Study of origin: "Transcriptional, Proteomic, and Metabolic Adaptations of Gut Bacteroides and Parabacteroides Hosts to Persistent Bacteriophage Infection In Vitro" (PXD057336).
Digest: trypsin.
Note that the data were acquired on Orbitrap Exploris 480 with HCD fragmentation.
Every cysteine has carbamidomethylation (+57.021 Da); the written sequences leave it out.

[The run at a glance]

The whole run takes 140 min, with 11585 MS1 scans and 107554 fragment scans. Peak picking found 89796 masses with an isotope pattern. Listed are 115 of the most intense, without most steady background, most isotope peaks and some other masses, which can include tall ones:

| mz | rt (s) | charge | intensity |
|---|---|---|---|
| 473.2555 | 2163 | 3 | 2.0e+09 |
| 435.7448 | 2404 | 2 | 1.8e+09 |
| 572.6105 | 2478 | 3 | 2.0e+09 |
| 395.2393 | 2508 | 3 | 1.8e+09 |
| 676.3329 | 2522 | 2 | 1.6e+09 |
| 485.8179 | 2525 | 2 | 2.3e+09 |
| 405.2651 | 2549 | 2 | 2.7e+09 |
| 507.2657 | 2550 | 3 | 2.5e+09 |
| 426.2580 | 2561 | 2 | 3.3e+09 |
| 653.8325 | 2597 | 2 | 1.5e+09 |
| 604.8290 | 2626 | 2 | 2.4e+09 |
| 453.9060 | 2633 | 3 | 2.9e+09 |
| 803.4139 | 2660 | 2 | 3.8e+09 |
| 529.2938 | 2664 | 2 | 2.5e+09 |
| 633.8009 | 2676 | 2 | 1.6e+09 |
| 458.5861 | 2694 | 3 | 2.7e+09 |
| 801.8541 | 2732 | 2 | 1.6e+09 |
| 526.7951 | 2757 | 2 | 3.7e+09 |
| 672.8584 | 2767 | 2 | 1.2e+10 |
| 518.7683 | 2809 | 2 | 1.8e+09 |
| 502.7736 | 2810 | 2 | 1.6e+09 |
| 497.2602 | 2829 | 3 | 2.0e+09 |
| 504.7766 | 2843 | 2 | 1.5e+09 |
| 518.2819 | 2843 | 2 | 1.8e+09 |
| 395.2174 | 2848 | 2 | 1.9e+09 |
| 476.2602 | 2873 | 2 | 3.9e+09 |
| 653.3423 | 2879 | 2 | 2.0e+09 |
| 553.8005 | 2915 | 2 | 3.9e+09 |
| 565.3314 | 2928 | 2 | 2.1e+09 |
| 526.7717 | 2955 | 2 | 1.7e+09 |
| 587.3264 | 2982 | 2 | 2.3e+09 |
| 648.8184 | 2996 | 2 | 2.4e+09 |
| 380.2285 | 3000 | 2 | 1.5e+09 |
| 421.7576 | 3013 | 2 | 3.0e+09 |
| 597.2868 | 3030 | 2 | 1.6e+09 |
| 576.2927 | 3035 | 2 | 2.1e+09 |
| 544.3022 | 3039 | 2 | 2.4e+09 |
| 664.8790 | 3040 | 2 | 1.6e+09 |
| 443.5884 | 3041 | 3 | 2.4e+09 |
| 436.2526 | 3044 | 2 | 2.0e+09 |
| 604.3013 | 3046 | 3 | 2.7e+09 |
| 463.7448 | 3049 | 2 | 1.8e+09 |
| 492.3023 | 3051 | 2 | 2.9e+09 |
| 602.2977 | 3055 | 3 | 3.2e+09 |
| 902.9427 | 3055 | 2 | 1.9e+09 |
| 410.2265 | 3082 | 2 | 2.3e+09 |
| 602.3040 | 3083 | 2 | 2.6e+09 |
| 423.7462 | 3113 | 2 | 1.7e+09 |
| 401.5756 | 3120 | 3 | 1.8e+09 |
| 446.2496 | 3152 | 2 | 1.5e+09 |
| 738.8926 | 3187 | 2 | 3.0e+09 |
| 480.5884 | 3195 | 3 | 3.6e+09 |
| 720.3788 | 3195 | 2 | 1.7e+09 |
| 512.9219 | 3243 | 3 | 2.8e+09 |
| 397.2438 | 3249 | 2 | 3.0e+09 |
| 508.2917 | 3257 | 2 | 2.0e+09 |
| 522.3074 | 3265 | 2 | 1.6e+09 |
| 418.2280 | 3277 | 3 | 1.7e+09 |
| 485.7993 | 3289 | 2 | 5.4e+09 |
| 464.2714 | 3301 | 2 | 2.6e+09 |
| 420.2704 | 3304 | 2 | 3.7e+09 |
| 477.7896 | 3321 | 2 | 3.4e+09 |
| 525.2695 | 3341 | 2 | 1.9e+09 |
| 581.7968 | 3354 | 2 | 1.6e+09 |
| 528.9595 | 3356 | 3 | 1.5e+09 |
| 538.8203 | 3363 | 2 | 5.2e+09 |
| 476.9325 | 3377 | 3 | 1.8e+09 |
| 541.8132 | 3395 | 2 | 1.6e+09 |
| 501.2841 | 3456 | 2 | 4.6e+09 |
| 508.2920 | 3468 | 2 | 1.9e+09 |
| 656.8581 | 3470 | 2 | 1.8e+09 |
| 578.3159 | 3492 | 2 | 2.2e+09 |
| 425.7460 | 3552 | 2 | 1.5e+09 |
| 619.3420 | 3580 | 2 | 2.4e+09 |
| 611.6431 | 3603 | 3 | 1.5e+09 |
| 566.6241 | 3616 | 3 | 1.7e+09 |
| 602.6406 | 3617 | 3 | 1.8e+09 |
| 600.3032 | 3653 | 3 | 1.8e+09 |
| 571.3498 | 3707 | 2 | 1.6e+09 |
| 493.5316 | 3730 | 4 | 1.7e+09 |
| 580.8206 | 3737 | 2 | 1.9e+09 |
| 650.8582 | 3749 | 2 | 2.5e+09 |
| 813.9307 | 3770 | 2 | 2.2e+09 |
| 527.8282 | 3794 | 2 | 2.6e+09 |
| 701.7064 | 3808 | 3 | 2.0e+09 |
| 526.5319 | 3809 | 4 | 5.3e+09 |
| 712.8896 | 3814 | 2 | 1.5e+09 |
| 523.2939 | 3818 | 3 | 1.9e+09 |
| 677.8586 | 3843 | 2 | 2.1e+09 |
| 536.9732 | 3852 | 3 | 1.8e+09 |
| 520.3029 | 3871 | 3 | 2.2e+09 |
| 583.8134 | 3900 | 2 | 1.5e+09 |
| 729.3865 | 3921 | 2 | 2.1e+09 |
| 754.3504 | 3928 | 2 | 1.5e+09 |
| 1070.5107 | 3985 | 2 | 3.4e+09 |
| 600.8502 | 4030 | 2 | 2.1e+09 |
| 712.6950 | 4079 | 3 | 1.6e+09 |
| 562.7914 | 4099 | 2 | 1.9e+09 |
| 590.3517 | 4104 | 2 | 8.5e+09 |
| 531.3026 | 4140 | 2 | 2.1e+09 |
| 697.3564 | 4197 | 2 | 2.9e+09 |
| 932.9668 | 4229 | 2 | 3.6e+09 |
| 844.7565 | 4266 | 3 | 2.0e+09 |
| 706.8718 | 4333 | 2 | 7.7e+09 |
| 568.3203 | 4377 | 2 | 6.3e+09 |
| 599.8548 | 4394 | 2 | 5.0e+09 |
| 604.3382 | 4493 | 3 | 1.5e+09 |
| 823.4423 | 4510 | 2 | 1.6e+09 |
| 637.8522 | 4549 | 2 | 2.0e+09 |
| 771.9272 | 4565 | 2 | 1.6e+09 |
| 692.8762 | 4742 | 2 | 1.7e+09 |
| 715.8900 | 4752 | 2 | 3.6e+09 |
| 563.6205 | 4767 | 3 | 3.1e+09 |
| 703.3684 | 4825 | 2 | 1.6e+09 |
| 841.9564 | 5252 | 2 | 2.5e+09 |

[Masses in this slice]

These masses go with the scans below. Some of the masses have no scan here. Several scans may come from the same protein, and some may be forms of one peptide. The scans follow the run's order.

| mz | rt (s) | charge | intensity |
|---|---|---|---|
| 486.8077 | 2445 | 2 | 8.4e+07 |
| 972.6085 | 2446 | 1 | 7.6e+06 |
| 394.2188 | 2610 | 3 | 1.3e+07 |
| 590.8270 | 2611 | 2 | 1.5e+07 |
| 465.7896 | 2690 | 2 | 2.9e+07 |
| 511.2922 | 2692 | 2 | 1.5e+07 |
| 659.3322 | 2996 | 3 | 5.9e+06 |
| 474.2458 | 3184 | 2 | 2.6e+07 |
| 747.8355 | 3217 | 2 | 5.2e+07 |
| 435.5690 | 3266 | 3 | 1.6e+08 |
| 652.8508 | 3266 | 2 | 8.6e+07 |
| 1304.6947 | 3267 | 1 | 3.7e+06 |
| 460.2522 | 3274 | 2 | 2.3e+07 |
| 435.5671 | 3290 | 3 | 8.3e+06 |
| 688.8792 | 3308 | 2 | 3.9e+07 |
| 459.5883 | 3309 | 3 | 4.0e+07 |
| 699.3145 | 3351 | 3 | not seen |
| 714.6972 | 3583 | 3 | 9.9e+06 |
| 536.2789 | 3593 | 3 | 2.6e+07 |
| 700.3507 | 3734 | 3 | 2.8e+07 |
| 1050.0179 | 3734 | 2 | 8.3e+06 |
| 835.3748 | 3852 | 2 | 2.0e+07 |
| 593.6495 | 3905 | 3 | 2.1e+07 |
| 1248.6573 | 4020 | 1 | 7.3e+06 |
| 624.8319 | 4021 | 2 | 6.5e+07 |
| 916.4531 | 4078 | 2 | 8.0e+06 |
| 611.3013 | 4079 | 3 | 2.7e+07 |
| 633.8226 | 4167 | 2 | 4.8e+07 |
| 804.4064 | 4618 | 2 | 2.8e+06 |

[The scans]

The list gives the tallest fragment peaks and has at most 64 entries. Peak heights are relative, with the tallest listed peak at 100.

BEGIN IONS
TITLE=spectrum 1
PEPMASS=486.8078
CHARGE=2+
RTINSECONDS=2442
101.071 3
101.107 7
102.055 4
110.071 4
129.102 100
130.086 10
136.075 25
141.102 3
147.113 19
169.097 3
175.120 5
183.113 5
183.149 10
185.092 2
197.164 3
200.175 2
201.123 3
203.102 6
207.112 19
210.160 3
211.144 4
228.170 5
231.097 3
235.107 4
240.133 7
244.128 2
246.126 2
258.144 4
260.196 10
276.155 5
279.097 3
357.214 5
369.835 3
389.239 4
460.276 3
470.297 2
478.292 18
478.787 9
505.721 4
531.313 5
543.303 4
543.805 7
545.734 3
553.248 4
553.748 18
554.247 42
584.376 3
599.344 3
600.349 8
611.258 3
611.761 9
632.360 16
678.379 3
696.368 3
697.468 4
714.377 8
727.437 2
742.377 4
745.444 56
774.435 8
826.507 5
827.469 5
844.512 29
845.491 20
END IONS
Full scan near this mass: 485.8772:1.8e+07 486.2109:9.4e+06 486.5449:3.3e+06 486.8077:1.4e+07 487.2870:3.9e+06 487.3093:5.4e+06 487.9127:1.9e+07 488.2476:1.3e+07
Best match: KVLTAALEK - 0.99
From: TldD/PmbA family protein (DWX27_19770, A0A3E4KWP1, Bacteroides intestinalis)
Explained peaks:
101.107 a1
102.055 imm(E)
129.102 y1-18
130.086 y1-17
147.113 y1
200.175 a2
210.160 b2-18
211.144 b2-17
228.170 b2
244.128 internal-TAA
258.144 y2-18
276.155 y2
357.214 internal-LTAA
389.239 y3
460.276 y4
478.292 precursor-17(2+)
531.313 y5
584.376 b6
632.360 y6
727.437 y7-18
745.444 y7
826.507 b8
844.512 y8

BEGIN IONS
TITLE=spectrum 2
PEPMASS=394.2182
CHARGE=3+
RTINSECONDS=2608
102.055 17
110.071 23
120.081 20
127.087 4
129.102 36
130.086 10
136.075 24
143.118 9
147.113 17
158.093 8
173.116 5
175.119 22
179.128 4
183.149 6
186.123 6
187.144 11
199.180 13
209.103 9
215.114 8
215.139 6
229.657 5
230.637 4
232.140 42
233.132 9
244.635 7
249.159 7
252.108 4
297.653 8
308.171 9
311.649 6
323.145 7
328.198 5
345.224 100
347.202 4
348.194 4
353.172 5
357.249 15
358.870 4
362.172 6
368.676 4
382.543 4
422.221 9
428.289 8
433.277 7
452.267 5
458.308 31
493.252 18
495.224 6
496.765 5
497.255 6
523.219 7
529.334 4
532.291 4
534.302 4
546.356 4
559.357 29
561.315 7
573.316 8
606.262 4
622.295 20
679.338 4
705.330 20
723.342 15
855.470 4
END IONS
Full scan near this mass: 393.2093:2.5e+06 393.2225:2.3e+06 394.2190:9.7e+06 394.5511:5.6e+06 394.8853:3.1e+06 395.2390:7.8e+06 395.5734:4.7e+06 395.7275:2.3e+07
Best match: VAHNAETLLGR - 0.99
From: Tetratricopeptide repeat protein (DWX27_01055, A0A3E4KV29, Bacteroides intestinalis)
Explained peaks:
102.055 imm(E)
110.071 imm(H)
143.118 a2
158.093 y1-17
173.116 y3(2+)
175.119 y1
187.144 internal-TL-28
209.103 internal-AH
215.114 y2-17
215.139 internal-TL
229.657 y4(2+)
232.140 y2
252.108 internal-HN
308.171 b3
311.649 b6(2+)
323.145 internal-AHN
328.198 y3-17
345.224 y3
353.172 b7-18(2+)
362.172 b7(2+)
458.308 y4
493.252 b5
496.765 y9-18(2+)
497.255 y9-17(2+)
532.291 y10-18(2+)
559.357 y5
622.295 b6
705.330 b7-18
723.342 b7
855.470 y8-18

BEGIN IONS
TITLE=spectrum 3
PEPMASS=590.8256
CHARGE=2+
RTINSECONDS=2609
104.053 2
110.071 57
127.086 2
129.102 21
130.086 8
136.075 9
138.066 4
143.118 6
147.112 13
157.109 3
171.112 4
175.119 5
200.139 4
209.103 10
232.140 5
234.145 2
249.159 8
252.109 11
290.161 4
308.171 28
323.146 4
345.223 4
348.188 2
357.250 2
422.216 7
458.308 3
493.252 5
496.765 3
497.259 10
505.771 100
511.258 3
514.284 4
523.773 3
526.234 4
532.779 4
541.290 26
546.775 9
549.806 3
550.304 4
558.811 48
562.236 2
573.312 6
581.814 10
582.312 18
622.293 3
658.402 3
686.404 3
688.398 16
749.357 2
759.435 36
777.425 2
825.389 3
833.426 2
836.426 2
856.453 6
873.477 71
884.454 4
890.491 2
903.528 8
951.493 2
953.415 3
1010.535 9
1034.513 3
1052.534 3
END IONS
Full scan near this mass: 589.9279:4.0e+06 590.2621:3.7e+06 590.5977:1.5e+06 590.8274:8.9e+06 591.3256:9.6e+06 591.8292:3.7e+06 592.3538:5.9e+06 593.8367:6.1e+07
Same neutral mass as scan 2, at another charge and at about the same time. Recurring here: that scan's b3, b5, b6, y1, y2, y3 and y4.
Best match: VAHNAETLLGR - 0.99
From: Tetratricopeptide repeat protein (DWX27_01055, A0A3E4KV29, Bacteroides intestinalis)
Explained peaks:
110.071 imm(H)
143.118 a2
157.109 y1-18
171.112 b2
175.119 y1
209.103 internal-AH
232.140 y2
252.109 internal-HN
290.161 b3-18
308.171 b3
323.146 internal-AHN
345.223 y3
422.216 b4
458.308 y4
493.252 b5
496.765 y9-18(2+)
497.259 y9-17(2+)
505.771 y9(2+)
532.779 y10-17(2+)
541.290 y10(2+)
581.814 precursor-18(2+)
582.312 precursor-17(2+)
622.293 b6
688.398 y6
759.435 y7
836.426 b8
856.453 y8-17
873.477 y8
1010.535 y9

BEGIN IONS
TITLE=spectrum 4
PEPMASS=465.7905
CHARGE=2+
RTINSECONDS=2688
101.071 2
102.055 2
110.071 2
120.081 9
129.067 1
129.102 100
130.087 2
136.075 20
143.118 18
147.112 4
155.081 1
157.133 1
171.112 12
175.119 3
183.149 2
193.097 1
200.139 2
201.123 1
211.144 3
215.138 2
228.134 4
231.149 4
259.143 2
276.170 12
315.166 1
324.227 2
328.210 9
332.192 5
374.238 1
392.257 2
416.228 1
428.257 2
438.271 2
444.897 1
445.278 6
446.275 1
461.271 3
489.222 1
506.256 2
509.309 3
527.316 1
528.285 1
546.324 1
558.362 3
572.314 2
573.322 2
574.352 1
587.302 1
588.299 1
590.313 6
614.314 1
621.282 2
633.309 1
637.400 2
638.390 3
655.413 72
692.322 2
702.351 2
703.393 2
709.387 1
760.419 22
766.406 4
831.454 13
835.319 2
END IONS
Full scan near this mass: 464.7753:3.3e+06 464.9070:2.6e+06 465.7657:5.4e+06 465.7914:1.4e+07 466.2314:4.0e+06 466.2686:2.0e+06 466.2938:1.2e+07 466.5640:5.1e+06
Best match: FKPLLNAK - 0.98
From: Bifunctional oligoribonuclease/PAP phosphatase NrnA (DWX27_15410, A0A3E4KZF6, Bacteroides intestinalis)
Explained peaks:
120.081 imm(F)
129.102 y1-18
130.087 y1-17
147.112 y1
200.139 y2-18
201.123 y2-17
259.143 b2-17
276.170 b2
315.166 y3-17
324.227 internal-PLL
328.210 y6(2+)
332.192 y3
392.257 y7(2+)
438.271 internal-PLLN
445.278 y4
509.309 internal-PLLNA
558.362 y5
638.390 y6-17
655.413 y6
Probable co-eluting peptide: VAGLESNIK (2+), giving b2 171.112, b3 228.134, y3 374.238, y4 461.271, y5 590.313, y6 703.393, y7 760.419, y8 831.454

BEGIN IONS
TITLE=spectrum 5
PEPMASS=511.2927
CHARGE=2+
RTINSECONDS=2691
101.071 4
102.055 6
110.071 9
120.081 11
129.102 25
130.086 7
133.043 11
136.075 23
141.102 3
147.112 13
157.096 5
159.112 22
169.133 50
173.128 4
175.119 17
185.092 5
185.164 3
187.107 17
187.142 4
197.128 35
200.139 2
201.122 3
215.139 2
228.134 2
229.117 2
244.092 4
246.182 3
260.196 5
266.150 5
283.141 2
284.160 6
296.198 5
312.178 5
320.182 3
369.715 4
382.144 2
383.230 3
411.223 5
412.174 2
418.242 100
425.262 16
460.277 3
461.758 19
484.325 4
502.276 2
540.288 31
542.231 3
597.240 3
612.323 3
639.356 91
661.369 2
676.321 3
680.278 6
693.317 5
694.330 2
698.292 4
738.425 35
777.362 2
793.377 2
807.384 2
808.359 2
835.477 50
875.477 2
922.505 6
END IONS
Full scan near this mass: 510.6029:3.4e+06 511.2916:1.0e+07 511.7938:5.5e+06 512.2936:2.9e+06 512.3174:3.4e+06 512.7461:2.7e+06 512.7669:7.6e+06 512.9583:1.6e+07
Best match: VSPVVDIHR - 0.99
From: Tetratricopeptide repeat protein (DWX27_01055, A0A3E4KV29, Bacteroides intestinalis)
Explained peaks:
110.071 imm(H)
157.096 internal-SP-28
159.112 a2
169.133 internal-PV-28
175.119 y1
185.092 internal-SP
187.107 b2
197.128 internal-PV
201.122 internal-DI-28
229.117 internal-DI
266.150 b3-18
284.160 b3
296.198 internal-PVV
312.178 y2
320.182 y5(2+)
369.715 y6(2+)
383.230 b4
411.223 internal-PVVD
418.242 y7(2+)
425.262 y3
461.758 y8(2+)
540.288 y4
639.356 y5
661.369 internal-PVVDIH
738.425 y6
835.477 y7
922.505 y8

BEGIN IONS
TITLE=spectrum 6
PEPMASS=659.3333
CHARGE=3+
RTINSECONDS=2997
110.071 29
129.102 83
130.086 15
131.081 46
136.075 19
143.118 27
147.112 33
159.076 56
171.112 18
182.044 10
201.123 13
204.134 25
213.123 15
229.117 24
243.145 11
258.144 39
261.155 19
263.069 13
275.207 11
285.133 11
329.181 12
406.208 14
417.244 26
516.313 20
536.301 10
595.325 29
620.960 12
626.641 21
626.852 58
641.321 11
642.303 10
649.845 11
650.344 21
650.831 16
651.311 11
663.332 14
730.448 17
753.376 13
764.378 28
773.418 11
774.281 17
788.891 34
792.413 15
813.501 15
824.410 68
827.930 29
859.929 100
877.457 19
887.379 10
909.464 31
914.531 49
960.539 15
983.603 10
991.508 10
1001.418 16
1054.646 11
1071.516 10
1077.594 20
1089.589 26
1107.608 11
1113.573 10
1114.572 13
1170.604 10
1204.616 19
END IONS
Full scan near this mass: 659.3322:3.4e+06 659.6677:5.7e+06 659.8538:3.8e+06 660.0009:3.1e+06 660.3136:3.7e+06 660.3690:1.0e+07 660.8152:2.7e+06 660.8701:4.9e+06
Best match: SAVAAAM[+15.9949]NHFGVTEADLKK - 0.99
From: TldD/PmbA family protein (DWX27_19770, A0A3E4KWP1, Bacteroides intestinalis)
Explained peaks:
110.071 imm(H)
129.102 y1-18
130.086 y1-17
131.081 a2
147.112 y1
159.076 b2
258.144 b3
275.207 y2
329.181 b4
753.376 y13(2+)
788.891 y14(2+)
792.413 y15-64(2+)
824.410 y15(2+)
827.930 y16-64(2+)
859.929 y16(2+)
909.464 y17(2+)
960.539 y9
1089.589 y10-18
1107.608 y10
Probable co-eluting peptide: IDSGSQTIVGVNK (2+), giving b2 229.117, y2 261.155, y4 417.244, y5 516.313, y7 730.448, y12 1204.616

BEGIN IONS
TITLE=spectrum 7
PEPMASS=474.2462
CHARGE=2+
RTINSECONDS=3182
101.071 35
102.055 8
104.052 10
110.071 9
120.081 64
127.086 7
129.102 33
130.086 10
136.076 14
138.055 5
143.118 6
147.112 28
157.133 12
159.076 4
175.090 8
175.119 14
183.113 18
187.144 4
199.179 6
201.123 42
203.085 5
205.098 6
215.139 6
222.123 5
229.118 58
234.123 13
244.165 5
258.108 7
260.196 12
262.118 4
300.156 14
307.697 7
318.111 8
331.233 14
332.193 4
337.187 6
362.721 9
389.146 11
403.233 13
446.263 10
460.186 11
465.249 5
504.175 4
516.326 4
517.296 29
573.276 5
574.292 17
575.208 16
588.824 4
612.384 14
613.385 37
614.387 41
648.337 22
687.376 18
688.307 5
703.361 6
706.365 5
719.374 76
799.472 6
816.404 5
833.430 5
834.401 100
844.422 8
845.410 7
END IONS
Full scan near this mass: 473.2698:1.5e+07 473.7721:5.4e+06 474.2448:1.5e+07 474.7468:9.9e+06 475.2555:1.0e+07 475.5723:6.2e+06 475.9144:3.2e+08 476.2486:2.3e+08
Best match: IDAMADAIK - 0.99
From: Bifunctional oligoribonuclease/PAP phosphatase NrnA (DWX27_15410, A0A3E4KZF6, Bacteroides intestinalis)
Explained peaks:
104.052 imm(M)
129.102 y1-18
130.086 y1-17
147.112 y1
175.090 internal-AM-28
201.123 a2
203.085 internal-AM
229.118 b2
258.108 internal-ADA
260.196 y2
300.156 b3
318.111 internal-DAM
331.233 y3
389.146 internal-DAMA
446.263 y4
517.296 y5
648.337 y6
719.374 y7
834.401 y8

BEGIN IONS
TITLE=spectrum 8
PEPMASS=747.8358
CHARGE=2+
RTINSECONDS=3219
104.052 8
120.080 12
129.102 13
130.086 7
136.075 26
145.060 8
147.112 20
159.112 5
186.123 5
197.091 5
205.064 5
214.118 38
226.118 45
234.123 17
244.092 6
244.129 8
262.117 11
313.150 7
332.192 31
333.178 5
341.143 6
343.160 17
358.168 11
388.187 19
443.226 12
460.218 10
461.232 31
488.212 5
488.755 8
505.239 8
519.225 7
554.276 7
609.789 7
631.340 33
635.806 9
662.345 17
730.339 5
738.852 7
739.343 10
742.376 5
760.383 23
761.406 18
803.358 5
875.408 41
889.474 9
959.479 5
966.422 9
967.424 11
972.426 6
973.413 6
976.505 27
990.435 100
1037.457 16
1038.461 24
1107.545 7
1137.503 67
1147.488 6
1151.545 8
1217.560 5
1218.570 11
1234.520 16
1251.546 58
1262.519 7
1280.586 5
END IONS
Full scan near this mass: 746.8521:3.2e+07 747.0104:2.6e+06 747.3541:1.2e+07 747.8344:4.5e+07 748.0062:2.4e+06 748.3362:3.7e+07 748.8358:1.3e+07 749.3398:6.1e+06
Best match: GSVNFDDEGIEGQK - 0.99
From: TldD/PmbA family protein (DWX27_19770, A0A3E4KWP1, Bacteroides intestinalis)
Explained peaks:
120.080 imm(F)
129.102 y1-18
130.086 y1-17
145.060 b2
147.112 y1
186.123 internal-VN-28
214.118 internal-VN
226.118 b3-18
234.123 internal-NF-28
244.129 b3
262.117 internal-NF
332.192 y3
341.143 b4-17
358.168 b4
443.226 y4-18
461.232 y4
488.212 b5-17
505.239 b5
631.340 y6
742.376 y7-18
760.383 y7
875.408 y8
972.426 y9-18
973.413 y9-17
990.435 y9
1137.503 y10
1234.520 y11-17
1251.546 y11

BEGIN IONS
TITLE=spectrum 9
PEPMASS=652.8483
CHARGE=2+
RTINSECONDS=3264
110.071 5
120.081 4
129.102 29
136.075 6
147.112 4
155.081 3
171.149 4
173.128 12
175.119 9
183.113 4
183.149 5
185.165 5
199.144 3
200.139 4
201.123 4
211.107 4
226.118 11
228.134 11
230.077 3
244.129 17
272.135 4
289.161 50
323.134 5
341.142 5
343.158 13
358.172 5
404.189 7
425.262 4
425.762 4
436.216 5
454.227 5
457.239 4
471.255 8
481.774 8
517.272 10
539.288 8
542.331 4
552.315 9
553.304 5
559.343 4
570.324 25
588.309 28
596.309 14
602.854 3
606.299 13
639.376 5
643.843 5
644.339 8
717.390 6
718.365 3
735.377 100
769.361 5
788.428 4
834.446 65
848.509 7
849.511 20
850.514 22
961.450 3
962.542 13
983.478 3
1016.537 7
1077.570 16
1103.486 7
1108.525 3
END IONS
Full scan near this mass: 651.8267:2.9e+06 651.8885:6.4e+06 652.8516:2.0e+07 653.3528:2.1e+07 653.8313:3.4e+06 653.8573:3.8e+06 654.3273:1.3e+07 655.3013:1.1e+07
Best match: LNDKVFALDNR - 0.99
From: TldD/PmbA family protein (DWX27_19770, A0A3E4KWP1, Bacteroides intestinalis)
Explained peaks:
120.081 imm(F)
175.119 y1
200.139 a2
211.107 b2-17
228.134 b2
230.077 internal-ND
244.129 internal-DK
272.135 y2-17
289.161 y2
343.158 b3
358.172 internal-NDK
404.189 y3
454.227 b4-17
457.239 internal-NDKV
471.255 b4
481.774 y8(2+)
517.272 y4
539.288 y9(2+)
542.331 a5
552.315 b5-18
570.324 b5
588.309 y5
596.309 y10(2+)
643.843 precursor-18(2+)
644.339 precursor-17(2+)
717.390 b6
735.377 y6
788.428 b7
834.446 y7
962.542 y8
1016.537 b9
1077.570 y9

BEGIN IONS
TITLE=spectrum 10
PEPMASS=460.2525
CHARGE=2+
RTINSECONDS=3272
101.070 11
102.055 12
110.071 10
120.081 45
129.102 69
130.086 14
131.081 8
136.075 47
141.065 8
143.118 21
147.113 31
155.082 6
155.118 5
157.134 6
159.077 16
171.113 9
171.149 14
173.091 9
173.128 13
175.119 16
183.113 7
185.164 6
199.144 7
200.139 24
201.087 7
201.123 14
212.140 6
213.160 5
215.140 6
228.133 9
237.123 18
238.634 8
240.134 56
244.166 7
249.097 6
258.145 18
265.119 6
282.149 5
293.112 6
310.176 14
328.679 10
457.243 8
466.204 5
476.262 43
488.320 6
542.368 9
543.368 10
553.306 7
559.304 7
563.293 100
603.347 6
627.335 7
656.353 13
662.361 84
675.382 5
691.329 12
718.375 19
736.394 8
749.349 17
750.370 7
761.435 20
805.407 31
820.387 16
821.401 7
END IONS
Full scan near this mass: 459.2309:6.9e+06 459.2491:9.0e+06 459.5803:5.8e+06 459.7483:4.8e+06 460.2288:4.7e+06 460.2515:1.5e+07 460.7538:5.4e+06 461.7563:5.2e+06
Best match: GTVVSPFGR - 0.99
From: Tetratricopeptide repeat protein (DWX27_01055, A0A3E4KV29, Bacteroides intestinalis)
Explained peaks:
120.081 imm(F)
131.081 a2
141.065 b2-18
159.077 b2
171.149 internal-VV-28
173.128 internal-TV-28
175.119 y1
183.113 internal-TV-18
199.144 internal-VV
201.123 internal-TV
238.634 y4(2+)
240.134 b3-18
258.145 b3
282.149 y5(2+)
476.262 y4
563.293 y5
662.361 y6
761.435 y7

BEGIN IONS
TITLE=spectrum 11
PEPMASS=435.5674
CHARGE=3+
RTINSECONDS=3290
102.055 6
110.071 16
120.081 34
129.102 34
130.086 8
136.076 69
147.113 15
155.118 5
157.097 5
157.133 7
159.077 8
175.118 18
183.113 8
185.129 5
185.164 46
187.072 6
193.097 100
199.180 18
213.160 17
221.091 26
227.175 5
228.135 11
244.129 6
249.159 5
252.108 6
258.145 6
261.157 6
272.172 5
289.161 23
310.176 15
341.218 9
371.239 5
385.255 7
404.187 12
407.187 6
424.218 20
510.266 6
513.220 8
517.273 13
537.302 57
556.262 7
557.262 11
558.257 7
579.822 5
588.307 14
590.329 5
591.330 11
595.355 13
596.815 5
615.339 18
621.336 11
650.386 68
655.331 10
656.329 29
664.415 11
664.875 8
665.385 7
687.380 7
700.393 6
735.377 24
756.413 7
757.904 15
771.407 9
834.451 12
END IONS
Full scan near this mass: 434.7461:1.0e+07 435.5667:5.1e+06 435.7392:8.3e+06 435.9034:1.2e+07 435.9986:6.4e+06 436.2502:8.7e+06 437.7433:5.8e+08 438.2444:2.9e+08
The same neutral mass as scan 9, at another charge and at about the same time. The peaks in common include that scan's b2, y1, y2, y3, y4, y5, y6 and y7.
Best match: LNDKVFALDNR - 0.99
From: TldD/PmbA family protein (DWX27_19770, A0A3E4KWP1, Bacteroides intestinalis)
Explained peaks:
120.081 imm(F)
175.118 y1
228.135 b2
289.161 y2
404.187 y3
517.273 y4
588.307 y5
735.377 y6
771.407 b7-17
834.451 y7

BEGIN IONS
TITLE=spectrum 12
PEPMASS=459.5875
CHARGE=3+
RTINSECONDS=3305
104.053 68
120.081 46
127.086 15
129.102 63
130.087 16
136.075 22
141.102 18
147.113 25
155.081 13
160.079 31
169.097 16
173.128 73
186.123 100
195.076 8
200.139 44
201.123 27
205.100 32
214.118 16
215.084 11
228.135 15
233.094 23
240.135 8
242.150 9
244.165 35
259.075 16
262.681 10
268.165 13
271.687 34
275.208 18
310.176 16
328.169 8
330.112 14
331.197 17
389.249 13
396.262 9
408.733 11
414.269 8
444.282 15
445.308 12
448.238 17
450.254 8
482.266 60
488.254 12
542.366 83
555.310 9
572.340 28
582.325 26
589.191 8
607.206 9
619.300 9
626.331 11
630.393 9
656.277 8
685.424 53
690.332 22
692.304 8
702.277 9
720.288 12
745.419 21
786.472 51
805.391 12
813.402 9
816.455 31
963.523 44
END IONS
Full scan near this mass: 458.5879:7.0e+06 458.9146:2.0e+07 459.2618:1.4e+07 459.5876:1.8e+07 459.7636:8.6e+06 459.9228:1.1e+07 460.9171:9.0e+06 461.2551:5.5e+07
Best match: NVSIFADQLNKK - 0.99
From: TldD/PmbA family protein (DWX27_19770, A0A3E4KWP1, Bacteroides intestinalis)
Explained peaks:
120.081 imm(F)
129.102 y1-18
130.087 y1-17
147.113 y1
186.123 a2
214.118 b2
275.208 y2
389.249 y3
408.733 y7(2+)
482.266 y8(2+)
582.325 y10(2+)
630.393 y5
745.419 y6
816.455 y7
963.523 y8
Probable co-eluting peptide: MTIQLSPK (2+), giving b2 233.094, y2 244.165, y3 331.197, y4 444.282, y5 572.340, y6 685.424, y7 786.472

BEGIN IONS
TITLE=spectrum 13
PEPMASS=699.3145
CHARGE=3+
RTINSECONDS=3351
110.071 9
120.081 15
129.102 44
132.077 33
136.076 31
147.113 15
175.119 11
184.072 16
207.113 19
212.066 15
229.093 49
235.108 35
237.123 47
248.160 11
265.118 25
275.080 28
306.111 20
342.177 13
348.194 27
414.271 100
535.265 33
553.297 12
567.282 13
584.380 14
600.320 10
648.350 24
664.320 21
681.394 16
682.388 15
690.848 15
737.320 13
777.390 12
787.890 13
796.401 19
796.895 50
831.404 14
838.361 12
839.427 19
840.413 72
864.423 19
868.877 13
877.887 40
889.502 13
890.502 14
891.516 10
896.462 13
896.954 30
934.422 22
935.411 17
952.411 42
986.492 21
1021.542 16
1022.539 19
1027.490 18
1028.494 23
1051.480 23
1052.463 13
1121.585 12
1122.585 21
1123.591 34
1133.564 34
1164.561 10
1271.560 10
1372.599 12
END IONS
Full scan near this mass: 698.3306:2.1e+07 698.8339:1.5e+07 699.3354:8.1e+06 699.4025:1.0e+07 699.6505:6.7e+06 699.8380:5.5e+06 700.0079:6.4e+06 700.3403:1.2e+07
Best match: NNISASHTEDYSELSLCR - 0.99
From: Tetratricopeptide repeat protein (DWX27_01055, A0A3E4KV29, Bacteroides intestinalis)
Explained peaks:
110.071 imm(H)
136.076 imm(Y)
175.119 y1
212.066 b2-17
229.093 b2
342.177 b3
535.265 y4
648.350 y5
777.390 y6
864.423 y7
868.877 y15-18(2+)
877.887 y15(2+)
934.422 y16(2+)
952.411 b17-18(2+)
1027.490 y8
1271.560 y10
1372.599 y11

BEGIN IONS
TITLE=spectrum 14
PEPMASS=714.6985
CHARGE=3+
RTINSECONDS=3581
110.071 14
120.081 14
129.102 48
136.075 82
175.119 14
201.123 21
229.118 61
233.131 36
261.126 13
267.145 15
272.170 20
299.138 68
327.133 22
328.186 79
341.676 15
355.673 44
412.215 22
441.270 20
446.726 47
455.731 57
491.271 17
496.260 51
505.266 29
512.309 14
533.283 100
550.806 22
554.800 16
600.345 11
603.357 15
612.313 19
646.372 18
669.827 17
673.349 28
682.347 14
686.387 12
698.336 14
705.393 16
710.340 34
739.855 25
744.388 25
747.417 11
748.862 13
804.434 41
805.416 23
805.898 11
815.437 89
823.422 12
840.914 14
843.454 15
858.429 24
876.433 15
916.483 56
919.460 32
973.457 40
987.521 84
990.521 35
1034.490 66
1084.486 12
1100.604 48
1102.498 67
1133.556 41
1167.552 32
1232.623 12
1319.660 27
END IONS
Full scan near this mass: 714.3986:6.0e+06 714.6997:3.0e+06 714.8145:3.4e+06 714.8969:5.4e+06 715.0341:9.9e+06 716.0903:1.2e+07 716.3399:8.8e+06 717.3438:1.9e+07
Best match: KVCNAHISVVDDGTIPFNR - 0.99
From: TldD/PmbA family protein (DWX27_19770, A0A3E4KWP1, Bacteroides intestinalis)
Explained peaks:
110.071 imm(H)
120.081 imm(F)
175.119 y1
201.123 internal-IS
267.145 y4(2+)
355.673 b6(2+)
412.215 b7(2+)
446.726 b8-18(2+)
455.731 b8(2+)
496.260 b9-18(2+)
505.266 b9(2+)
533.283 y4
554.800 b10(2+)
612.313 b11(2+)
646.372 y5
669.827 b12(2+)
682.347 a6
698.336 b13(2+)
710.340 b6
739.855 b14-18(2+)
747.417 y6
748.862 b14(2+)
804.434 y7
823.422 b7
919.460 y8
1034.490 y9
1133.556 y10
1232.623 y11
1319.660 y12
Probable co-eluting peptide: DLVIATPDVGGSKR (2+), giving b2 229.118, b3 328.186, b4 441.270, b5 512.309, y6 603.357, y8 815.437, y9 916.483, y10 987.521, y11 1100.604

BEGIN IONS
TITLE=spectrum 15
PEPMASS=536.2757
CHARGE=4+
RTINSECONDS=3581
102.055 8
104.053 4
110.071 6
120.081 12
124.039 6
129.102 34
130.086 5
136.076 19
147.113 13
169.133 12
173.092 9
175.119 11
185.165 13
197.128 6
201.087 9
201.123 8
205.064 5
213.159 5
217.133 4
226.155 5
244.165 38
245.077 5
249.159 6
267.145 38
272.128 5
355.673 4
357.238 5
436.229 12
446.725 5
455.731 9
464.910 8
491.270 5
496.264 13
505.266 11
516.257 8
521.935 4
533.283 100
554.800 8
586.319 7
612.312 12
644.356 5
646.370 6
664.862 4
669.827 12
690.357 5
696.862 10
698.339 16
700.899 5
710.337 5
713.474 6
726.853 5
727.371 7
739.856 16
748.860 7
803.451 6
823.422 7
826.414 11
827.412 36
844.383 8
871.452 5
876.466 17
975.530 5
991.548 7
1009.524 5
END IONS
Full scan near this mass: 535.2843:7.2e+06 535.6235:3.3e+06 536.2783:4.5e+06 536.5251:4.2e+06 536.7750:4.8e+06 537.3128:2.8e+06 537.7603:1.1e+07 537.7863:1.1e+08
The same neutral mass as scan 14, at another charge and at about the same time. Recurring here: that scan's b11(2+), b12(2+), b13(2+), b14(2+), y1, y4, y4(2+) and y5.
Best match: KVCNAHISVVDDGTIPFNR - 0.99
From: TldD/PmbA family protein (DWX27_19770, A0A3E4KWP1, Bacteroides intestinalis)
Explained peaks:
110.071 imm(H)
120.081 imm(F)
175.119 y1
201.123 internal-IS
267.145 y4(2+)
355.673 b6(2+)
436.229 y3
446.725 b8-18(2+)
455.731 b8(2+)
496.264 b9-18(2+)
505.266 b9(2+)
516.257 y4-17
533.283 y4
554.800 b10(2+)
612.312 b11(2+)
646.370 y5
669.827 b12(2+)
698.339 b13(2+)
710.337 b6
739.856 b14-18(2+)
748.860 b14(2+)
823.422 b7
1009.524 b9

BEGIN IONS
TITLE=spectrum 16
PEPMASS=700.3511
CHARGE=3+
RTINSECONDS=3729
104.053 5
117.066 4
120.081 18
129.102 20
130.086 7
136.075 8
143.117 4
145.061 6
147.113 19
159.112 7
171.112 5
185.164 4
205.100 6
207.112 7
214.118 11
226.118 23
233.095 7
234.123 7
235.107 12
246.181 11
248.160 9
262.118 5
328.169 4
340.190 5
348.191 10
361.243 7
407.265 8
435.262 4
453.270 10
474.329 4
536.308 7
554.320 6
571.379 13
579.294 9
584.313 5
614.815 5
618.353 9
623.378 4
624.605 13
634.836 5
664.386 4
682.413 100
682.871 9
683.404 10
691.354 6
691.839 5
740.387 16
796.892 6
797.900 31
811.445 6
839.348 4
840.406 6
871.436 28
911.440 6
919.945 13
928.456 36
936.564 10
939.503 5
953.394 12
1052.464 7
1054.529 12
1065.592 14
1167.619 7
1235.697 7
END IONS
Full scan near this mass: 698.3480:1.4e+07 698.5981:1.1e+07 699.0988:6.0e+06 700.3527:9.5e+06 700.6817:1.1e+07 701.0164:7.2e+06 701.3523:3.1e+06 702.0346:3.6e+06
Compared with scan 8, this peptide measures about 604.37 Da heavier. The peaks in common include scan 8's b2 and y1. Shifted by that mass: that scan's y4 to 1065.592 (y9 here), y6 to 1235.697 (y11 here).
Best match: GSVNFDDEGIEGQKTYIVK - 0.99
From: TldD/PmbA family protein (DWX27_19770, A0A3E4KWP1, Bacteroides intestinalis)
Explained peaks:
117.066 a2
120.081 imm(F)
129.102 y1-18
130.086 y1-17
136.075 imm(Y)
145.061 b2
147.113 y1
226.118 b3-18
246.181 y2
618.353 y11(2+)
623.378 y5
682.871 y12(2+)
740.387 y13(2+)
797.900 y14(2+)
871.436 y15(2+)
919.945 y16-17(2+)
928.456 y16(2+)
1065.592 y9
1235.697 y11
Probable co-eluting peptide: MTIDQFNFAGKK (2+), giving b2 233.095, y7 811.445, y8 939.503, y9 1054.529, y10 1167.619

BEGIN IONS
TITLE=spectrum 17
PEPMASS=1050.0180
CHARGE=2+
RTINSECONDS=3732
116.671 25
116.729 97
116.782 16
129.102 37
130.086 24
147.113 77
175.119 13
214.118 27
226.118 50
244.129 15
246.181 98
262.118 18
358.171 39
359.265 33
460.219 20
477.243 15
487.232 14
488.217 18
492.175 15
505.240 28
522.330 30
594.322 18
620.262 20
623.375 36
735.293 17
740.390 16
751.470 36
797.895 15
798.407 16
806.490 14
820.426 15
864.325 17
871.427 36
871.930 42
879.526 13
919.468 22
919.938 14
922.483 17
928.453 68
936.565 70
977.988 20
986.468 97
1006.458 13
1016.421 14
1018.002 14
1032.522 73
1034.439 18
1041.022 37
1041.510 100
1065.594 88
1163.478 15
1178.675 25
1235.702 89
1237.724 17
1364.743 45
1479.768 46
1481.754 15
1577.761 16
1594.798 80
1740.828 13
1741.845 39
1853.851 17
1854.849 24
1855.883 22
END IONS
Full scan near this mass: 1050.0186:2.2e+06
The same neutral mass as scan 16, in a different charge state and at about the same time. The peaks in common include scan 16's y2, y5, y9, y11, y13(2+), y14(2+), y15(2+) and y16(2+).
Best match: GSVNFDDEGIEGQKTYIVK - 0.99
From: TldD/PmbA family protein (DWX27_19770, A0A3E4KWP1, Bacteroides intestinalis)
Explained peaks:
129.102 y1-18
130.086 y1-17
147.113 y1
214.118 internal-VN
226.118 b3-18
244.129 b3
246.181 y2
262.118 internal-NF
358.171 b4
359.265 y3
477.243 a5
487.232 b5-18
488.217 b5-17
492.175 internal-NFDD
505.240 b5
522.330 y4
620.262 b6
623.375 y5
735.293 b7
740.390 y13(2+)
751.470 y6
797.895 y14(2+)
864.325 b8
871.427 y15(2+)
871.930 y15(2+) M+1
879.526 y7
919.938 y16-17(2+)
928.453 y16(2+)
977.988 y17(2+)
1016.421 b10-18
1034.439 b10
1041.022 precursor-18(2+)
1041.510 precursor-17(2+)
1065.594 y9
1163.478 b11
1178.675 y10
1235.702 y11
1364.743 y12
1479.768 y13
1577.761 y14-17
1594.798 y14
1741.845 y15
1853.851 b17
1854.849 b17 M+1
1855.883 y16

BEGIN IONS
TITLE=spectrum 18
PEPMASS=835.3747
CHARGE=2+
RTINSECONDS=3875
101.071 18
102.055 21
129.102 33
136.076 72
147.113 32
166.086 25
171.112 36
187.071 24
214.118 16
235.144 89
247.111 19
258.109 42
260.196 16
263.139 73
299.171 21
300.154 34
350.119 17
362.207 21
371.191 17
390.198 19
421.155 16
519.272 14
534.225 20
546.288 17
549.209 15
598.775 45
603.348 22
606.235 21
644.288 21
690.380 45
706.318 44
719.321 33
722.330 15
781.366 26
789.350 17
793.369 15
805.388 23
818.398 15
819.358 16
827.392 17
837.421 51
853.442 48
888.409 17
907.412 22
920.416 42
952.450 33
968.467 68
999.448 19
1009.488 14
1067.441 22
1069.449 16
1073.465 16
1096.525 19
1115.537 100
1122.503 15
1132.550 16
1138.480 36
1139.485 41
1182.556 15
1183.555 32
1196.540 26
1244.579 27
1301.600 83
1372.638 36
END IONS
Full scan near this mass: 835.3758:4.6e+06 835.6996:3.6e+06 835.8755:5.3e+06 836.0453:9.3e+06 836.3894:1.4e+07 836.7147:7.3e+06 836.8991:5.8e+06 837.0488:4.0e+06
Best match: VNNCSSNIDFGMGVR - 0.90
From: TldD/PmbA family protein (DWX27_19770, A0A3E4KWP1, Bacteroides intestinalis)
Explained peaks:
214.118 b2
519.272 y5
781.366 y7
1182.556 y11
Probable co-eluting peptide: YVVM[+15.9949]SAPSKDDTPM[+15.9949]FVCGVNEK (3+), giving y1 147.113, b2 263.139, b3 362.207, y3 390.198, y5 546.288, y6 706.318, y7 805.388, y8 952.450, y10 1196.540

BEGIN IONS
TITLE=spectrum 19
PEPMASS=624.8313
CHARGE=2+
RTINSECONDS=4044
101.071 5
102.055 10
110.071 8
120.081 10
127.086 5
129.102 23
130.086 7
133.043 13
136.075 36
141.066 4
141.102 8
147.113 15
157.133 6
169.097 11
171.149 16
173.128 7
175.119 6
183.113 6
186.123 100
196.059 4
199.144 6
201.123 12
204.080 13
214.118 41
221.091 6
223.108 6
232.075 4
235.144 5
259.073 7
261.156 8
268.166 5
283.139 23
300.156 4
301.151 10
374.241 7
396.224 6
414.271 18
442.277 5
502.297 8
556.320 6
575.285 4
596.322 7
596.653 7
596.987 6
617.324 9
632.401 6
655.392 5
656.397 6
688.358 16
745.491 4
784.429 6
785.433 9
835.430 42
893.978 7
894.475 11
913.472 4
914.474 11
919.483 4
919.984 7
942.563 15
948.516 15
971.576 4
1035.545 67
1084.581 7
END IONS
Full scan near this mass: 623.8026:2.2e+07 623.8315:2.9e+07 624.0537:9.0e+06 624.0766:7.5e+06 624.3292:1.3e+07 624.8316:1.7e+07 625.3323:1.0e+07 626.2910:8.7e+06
Compared with scan 12, the neutral mass is about 128.09 Da lighter. The peaks in common include that scan's b2 and y1. Shifted by that mass: that scan's y3 to 261.156 (y2 here), y5 to 502.297 (y4 here), y6 to 617.324 (y5 here), y7 to 688.358 (y6 here), y8 to 835.430 (y7 here).
Best match: NVSIFADQLNK - 0.99
From: TldD/PmbA family protein (DWX27_19770, A0A3E4KWP1, Bacteroides intestinalis)
Explained peaks:
101.071 imm(Q)
120.081 imm(F)
129.102 y1-18
130.086 y1-17
147.113 y1
173.128 internal-SI-28
183.113 internal-SI-18
186.123 a2
201.123 internal-SI
214.118 b2
261.156 y2
283.139 b3-18
301.151 b3
374.241 y3
396.224 b4-18
502.297 y4
617.324 y5
688.358 y6
835.430 y7
948.516 y8
1035.545 y9

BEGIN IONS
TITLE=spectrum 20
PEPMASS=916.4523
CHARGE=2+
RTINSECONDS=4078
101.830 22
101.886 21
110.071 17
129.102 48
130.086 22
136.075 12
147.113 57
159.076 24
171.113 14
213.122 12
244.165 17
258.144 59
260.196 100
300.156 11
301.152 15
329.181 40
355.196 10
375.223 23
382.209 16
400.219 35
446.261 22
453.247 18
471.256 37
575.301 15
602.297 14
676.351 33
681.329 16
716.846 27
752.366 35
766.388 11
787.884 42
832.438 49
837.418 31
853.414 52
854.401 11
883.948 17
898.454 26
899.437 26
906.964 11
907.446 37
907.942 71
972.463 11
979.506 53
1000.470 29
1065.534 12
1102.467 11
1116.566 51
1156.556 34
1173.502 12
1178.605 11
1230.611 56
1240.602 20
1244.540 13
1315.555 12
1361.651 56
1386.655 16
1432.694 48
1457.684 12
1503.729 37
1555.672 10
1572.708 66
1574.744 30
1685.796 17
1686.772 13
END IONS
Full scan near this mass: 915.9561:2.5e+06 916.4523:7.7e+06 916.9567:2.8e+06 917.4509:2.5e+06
Compared with scan 6, the neutral mass is about 144.09 Da lighter. Shared peaks include that scan's b2, b3, b4 and y1. Moved by the same mass, divided by the ion's charge: scan 6's y13(2+) to 681.329 (y12(2+) here), y14(2+) to 716.846 (y13(2+) here), y15(2+) to 752.366 (y14(2+) here), y16(2+) to 787.884 (y15(2+) here), y17(2+) to 837.418 (y16(2+) here).
Best match: SAVAAAMNHFGVTEADLK - 0.99
From: TldD/PmbA family protein (DWX27_19770, A0A3E4KWP1, Bacteroides intestinalis)
Explained peaks:
110.071 imm(H)
129.102 y1-18
130.086 y1-17
147.113 y1
159.076 b2
171.113 internal-AV
258.144 b3
260.196 y2
300.156 internal-ADL
329.181 b4
375.223 y3
382.209 b5-18
400.219 b5
446.261 y4
453.247 b6-18
471.256 b6
575.301 y5
602.297 b7
676.351 y6
681.329 y12(2+)
716.846 y13(2+)
752.366 y14(2+)
787.884 y15(2+)
832.438 y8
837.418 y16(2+)
907.446 precursor-18(2+)
907.942 precursor-17(2+)
979.506 y9
1000.470 b10
1116.566 y10
1156.556 b12
1230.611 y11
1361.651 y12
1386.655 b14
1432.694 y13
1457.684 b15
1503.729 y14
1555.672 b16-17
1572.708 b16
1685.796 b17

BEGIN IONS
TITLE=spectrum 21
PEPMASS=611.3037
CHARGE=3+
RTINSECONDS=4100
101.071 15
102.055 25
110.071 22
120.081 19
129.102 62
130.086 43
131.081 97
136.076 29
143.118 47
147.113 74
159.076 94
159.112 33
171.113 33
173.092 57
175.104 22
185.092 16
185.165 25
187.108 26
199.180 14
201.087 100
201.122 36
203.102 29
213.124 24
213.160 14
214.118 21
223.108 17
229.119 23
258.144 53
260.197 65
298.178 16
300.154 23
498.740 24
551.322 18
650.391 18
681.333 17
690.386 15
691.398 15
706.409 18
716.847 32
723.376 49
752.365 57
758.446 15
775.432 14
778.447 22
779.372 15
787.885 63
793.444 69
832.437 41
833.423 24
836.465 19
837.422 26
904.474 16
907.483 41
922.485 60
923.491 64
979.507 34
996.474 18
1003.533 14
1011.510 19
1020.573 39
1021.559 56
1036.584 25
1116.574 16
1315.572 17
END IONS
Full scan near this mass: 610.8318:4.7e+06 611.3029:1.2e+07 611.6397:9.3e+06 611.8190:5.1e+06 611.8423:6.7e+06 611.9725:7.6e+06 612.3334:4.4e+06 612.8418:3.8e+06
Same neutral mass as scan 20, at another charge and at about the same time. Shared peaks include that scan's y8, y9, y10, y12(2+), y13(2+), y14(2+), y15(2+) and y16(2+).
Best match: SAVAAAMNHFGVTEADLK - 0.99
From: TldD/PmbA family protein (DWX27_19770, A0A3E4KWP1, Bacteroides intestinalis)
Explained peaks:
102.055 imm(E)
110.071 imm(H)
120.081 imm(F)
129.102 y1-18
130.086 y1-17
131.081 a2
147.113 y1
159.076 b2
214.118 internal-AAA
258.144 b3
260.197 y2
300.154 internal-ADL
681.333 y12(2+)
716.847 y13(2+)
752.365 y14(2+)
779.372 y15-17(2+)
787.885 y15(2+)
832.437 y8
837.422 y16(2+)
979.507 y9
1116.574 y10
Probable co-eluting peptide: TTIEQVYGALK (2+), giving b2 203.102, y5 551.322, y6 650.391, y7 778.447, y8 907.483, y9 1020.573

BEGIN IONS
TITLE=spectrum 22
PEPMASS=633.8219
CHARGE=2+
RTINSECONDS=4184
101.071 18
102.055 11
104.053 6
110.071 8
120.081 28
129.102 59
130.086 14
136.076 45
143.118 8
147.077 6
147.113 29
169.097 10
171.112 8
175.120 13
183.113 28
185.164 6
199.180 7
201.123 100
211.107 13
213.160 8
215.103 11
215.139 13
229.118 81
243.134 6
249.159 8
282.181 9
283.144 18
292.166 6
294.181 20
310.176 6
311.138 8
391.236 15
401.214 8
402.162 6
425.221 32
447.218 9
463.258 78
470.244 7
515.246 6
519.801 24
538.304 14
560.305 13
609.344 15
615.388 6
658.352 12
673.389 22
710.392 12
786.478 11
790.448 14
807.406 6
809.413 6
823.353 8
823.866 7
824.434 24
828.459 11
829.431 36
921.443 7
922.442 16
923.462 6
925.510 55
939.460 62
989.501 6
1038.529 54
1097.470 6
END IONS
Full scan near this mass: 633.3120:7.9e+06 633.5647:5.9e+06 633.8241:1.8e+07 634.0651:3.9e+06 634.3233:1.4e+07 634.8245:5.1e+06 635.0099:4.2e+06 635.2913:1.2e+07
Best match: EVVDNTAIMFK - 0.99
From: TldD/PmbA family protein (DWX27_19770, A0A3E4KWP1, Bacteroides intestinalis)
Explained peaks:
102.055 a1
104.053 imm(M)
120.081 imm(F)
129.102 y1-18
130.086 y1-17
147.113 y1
201.123 a2
211.107 b2-18
215.103 internal-VD
229.118 b2
294.181 y2
310.176 b3-18
402.162 internal-DNTA
425.221 y3
538.304 y4
609.344 y5
710.392 y6
807.406 y7-17
824.434 y7
921.443 y8-18
922.442 y8-17
939.460 y8
1038.529 y9

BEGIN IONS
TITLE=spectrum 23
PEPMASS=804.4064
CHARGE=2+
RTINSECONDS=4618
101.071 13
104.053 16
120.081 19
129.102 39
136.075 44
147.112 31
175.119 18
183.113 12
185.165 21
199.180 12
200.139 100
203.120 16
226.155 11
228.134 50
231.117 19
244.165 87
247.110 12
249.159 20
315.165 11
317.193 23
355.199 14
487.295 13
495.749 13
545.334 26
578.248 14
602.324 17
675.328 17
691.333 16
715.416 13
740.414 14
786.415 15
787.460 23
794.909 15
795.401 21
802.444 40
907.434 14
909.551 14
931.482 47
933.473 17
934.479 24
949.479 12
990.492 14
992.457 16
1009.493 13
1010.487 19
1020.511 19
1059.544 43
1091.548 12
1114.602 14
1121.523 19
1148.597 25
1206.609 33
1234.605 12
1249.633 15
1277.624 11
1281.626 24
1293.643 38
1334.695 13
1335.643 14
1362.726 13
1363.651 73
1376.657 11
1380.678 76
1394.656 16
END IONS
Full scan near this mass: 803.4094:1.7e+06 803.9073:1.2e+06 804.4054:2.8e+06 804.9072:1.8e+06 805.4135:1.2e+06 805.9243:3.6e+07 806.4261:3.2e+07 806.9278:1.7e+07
Best match: NISSFQESLDAVAAR - 0.99
From: Tetratricopeptide repeat protein (DWX27_01055, A0A3E4KV29, Bacteroides intestinalis)
Explained peaks:
101.071 imm(Q)
120.081 imm(F)
175.119 y1
200.139 a2
228.134 b2
315.165 b3
317.193 y3
487.295 y5
602.324 y6
715.416 y7
795.401 precursor-18(2+)
802.444 y8
931.482 y9
1059.544 y10
1121.523 b10
1206.609 y11
1293.643 y12
1363.651 y13-17
1380.678 y13

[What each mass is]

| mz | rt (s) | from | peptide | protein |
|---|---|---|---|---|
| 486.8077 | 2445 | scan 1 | KVLTAALEK | TldD/PmbA family protein (A0A3E4KWP1) |
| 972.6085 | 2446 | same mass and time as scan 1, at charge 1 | KVLTAALEK | TldD/PmbA family protein (A0A3E4KWP1) |
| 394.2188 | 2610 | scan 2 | VAHNAETLLGR | Tetratricopeptide repeat protein (A0A3E4KV29) |
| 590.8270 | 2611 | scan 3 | VAHNAETLLGR | Tetratricopeptide repeat protein (A0A3E4KV29) |
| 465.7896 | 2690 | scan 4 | FKPLLNAK | Bifunctional oligoribonuclease/PAP phosphatase NrnA (A0A3E4KZF6) |
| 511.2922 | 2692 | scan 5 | VSPVVDIHR | Tetratricopeptide repeat protein (A0A3E4KV29) |
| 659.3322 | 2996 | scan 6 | SAVAAAM[+15.9949]NHFGVTEADLKK | TldD/PmbA family protein (A0A3E4KWP1) |
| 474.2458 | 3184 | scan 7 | IDAMADAIK | Bifunctional oligoribonuclease/PAP phosphatase NrnA (A0A3E4KZF6) |
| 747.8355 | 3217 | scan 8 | GSVNFDDEGIEGQK | TldD/PmbA family protein (A0A3E4KWP1) |
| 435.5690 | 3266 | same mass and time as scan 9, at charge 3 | LNDKVFALDNR | TldD/PmbA family protein (A0A3E4KWP1) |
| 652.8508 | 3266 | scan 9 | LNDKVFALDNR | TldD/PmbA family protein (A0A3E4KWP1) |
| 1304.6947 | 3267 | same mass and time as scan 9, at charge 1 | LNDKVFALDNR | TldD/PmbA family protein (A0A3E4KWP1) |
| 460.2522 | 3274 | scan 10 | GTVVSPFGR | Tetratricopeptide repeat protein (A0A3E4KV29) |
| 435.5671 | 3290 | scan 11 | LNDKVFALDNR | TldD/PmbA family protein (A0A3E4KWP1) |
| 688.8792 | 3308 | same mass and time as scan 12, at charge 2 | NVSIFADQLNKK | TldD/PmbA family protein (A0A3E4KWP1) |
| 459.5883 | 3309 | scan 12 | NVSIFADQLNKK | TldD/PmbA family protein (A0A3E4KWP1) |
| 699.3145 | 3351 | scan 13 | NNISASHTEDYSELSLCR | Tetratricopeptide repeat protein (A0A3E4KV29) |
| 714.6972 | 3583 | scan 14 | KVCNAHISVVDDGTIPFNR | TldD/PmbA family protein (A0A3E4KWP1) |
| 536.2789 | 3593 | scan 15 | KVCNAHISVVDDGTIPFNR | TldD/PmbA family protein (A0A3E4KWP1) |
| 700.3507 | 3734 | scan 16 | GSVNFDDEGIEGQKTYIVK | TldD/PmbA family protein (A0A3E4KWP1) |
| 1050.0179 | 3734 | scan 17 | GSVNFDDEGIEGQKTYIVK | TldD/PmbA family protein (A0A3E4KWP1) |
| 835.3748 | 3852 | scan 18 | VNNCSSNIDFGMGVR | TldD/PmbA family protein (A0A3E4KWP1) |
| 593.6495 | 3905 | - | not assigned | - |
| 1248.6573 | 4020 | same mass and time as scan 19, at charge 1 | NVSIFADQLNK | TldD/PmbA family protein (A0A3E4KWP1) |
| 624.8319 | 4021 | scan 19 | NVSIFADQLNK | TldD/PmbA family protein (A0A3E4KWP1) |
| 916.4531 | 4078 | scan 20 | SAVAAAMNHFGVTEADLK | TldD/PmbA family protein (A0A3E4KWP1) |
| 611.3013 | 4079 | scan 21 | SAVAAAMNHFGVTEADLK | TldD/PmbA family protein (A0A3E4KWP1) |
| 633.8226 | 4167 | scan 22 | EVVDNTAIMFK | TldD/PmbA family protein (A0A3E4KWP1) |
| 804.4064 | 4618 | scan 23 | NISSFQESLDAVAAR | Tetratricopeptide repeat protein (A0A3E4KV29) |

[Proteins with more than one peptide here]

- Scans 1, 6, 8, 9, 11, 12, 14, 15, 16, 17, 18, 19, 20, 21 and 22: 11 peptides of TldD/PmbA family protein (DWX27_19770, A0A3E4KWP1, Bacteroides intestinalis). These scans cover residues 40-66, 90-104, 177-187, 260-270 and 308-356 of its 512 residues.
- Scans 2, 3, 5, 10, 13 and 23: 5 peptides of Tetratricopeptide repeat protein (DWX27_01055, A0A3E4KV29, Bacteroides intestinalis). These scans cover residues 13-45, 154-162, 706-716 and 720-728 of its 733 residues.
- Scans 4 and 7: 2 peptides of Bifunctional oligoribonuclease/PAP phosphatase NrnA (DWX27_15410, A0A3E4KZF6, Bacteroides intestinalis). These scans cover residues 106-114 and 337-344 of its 345 residues.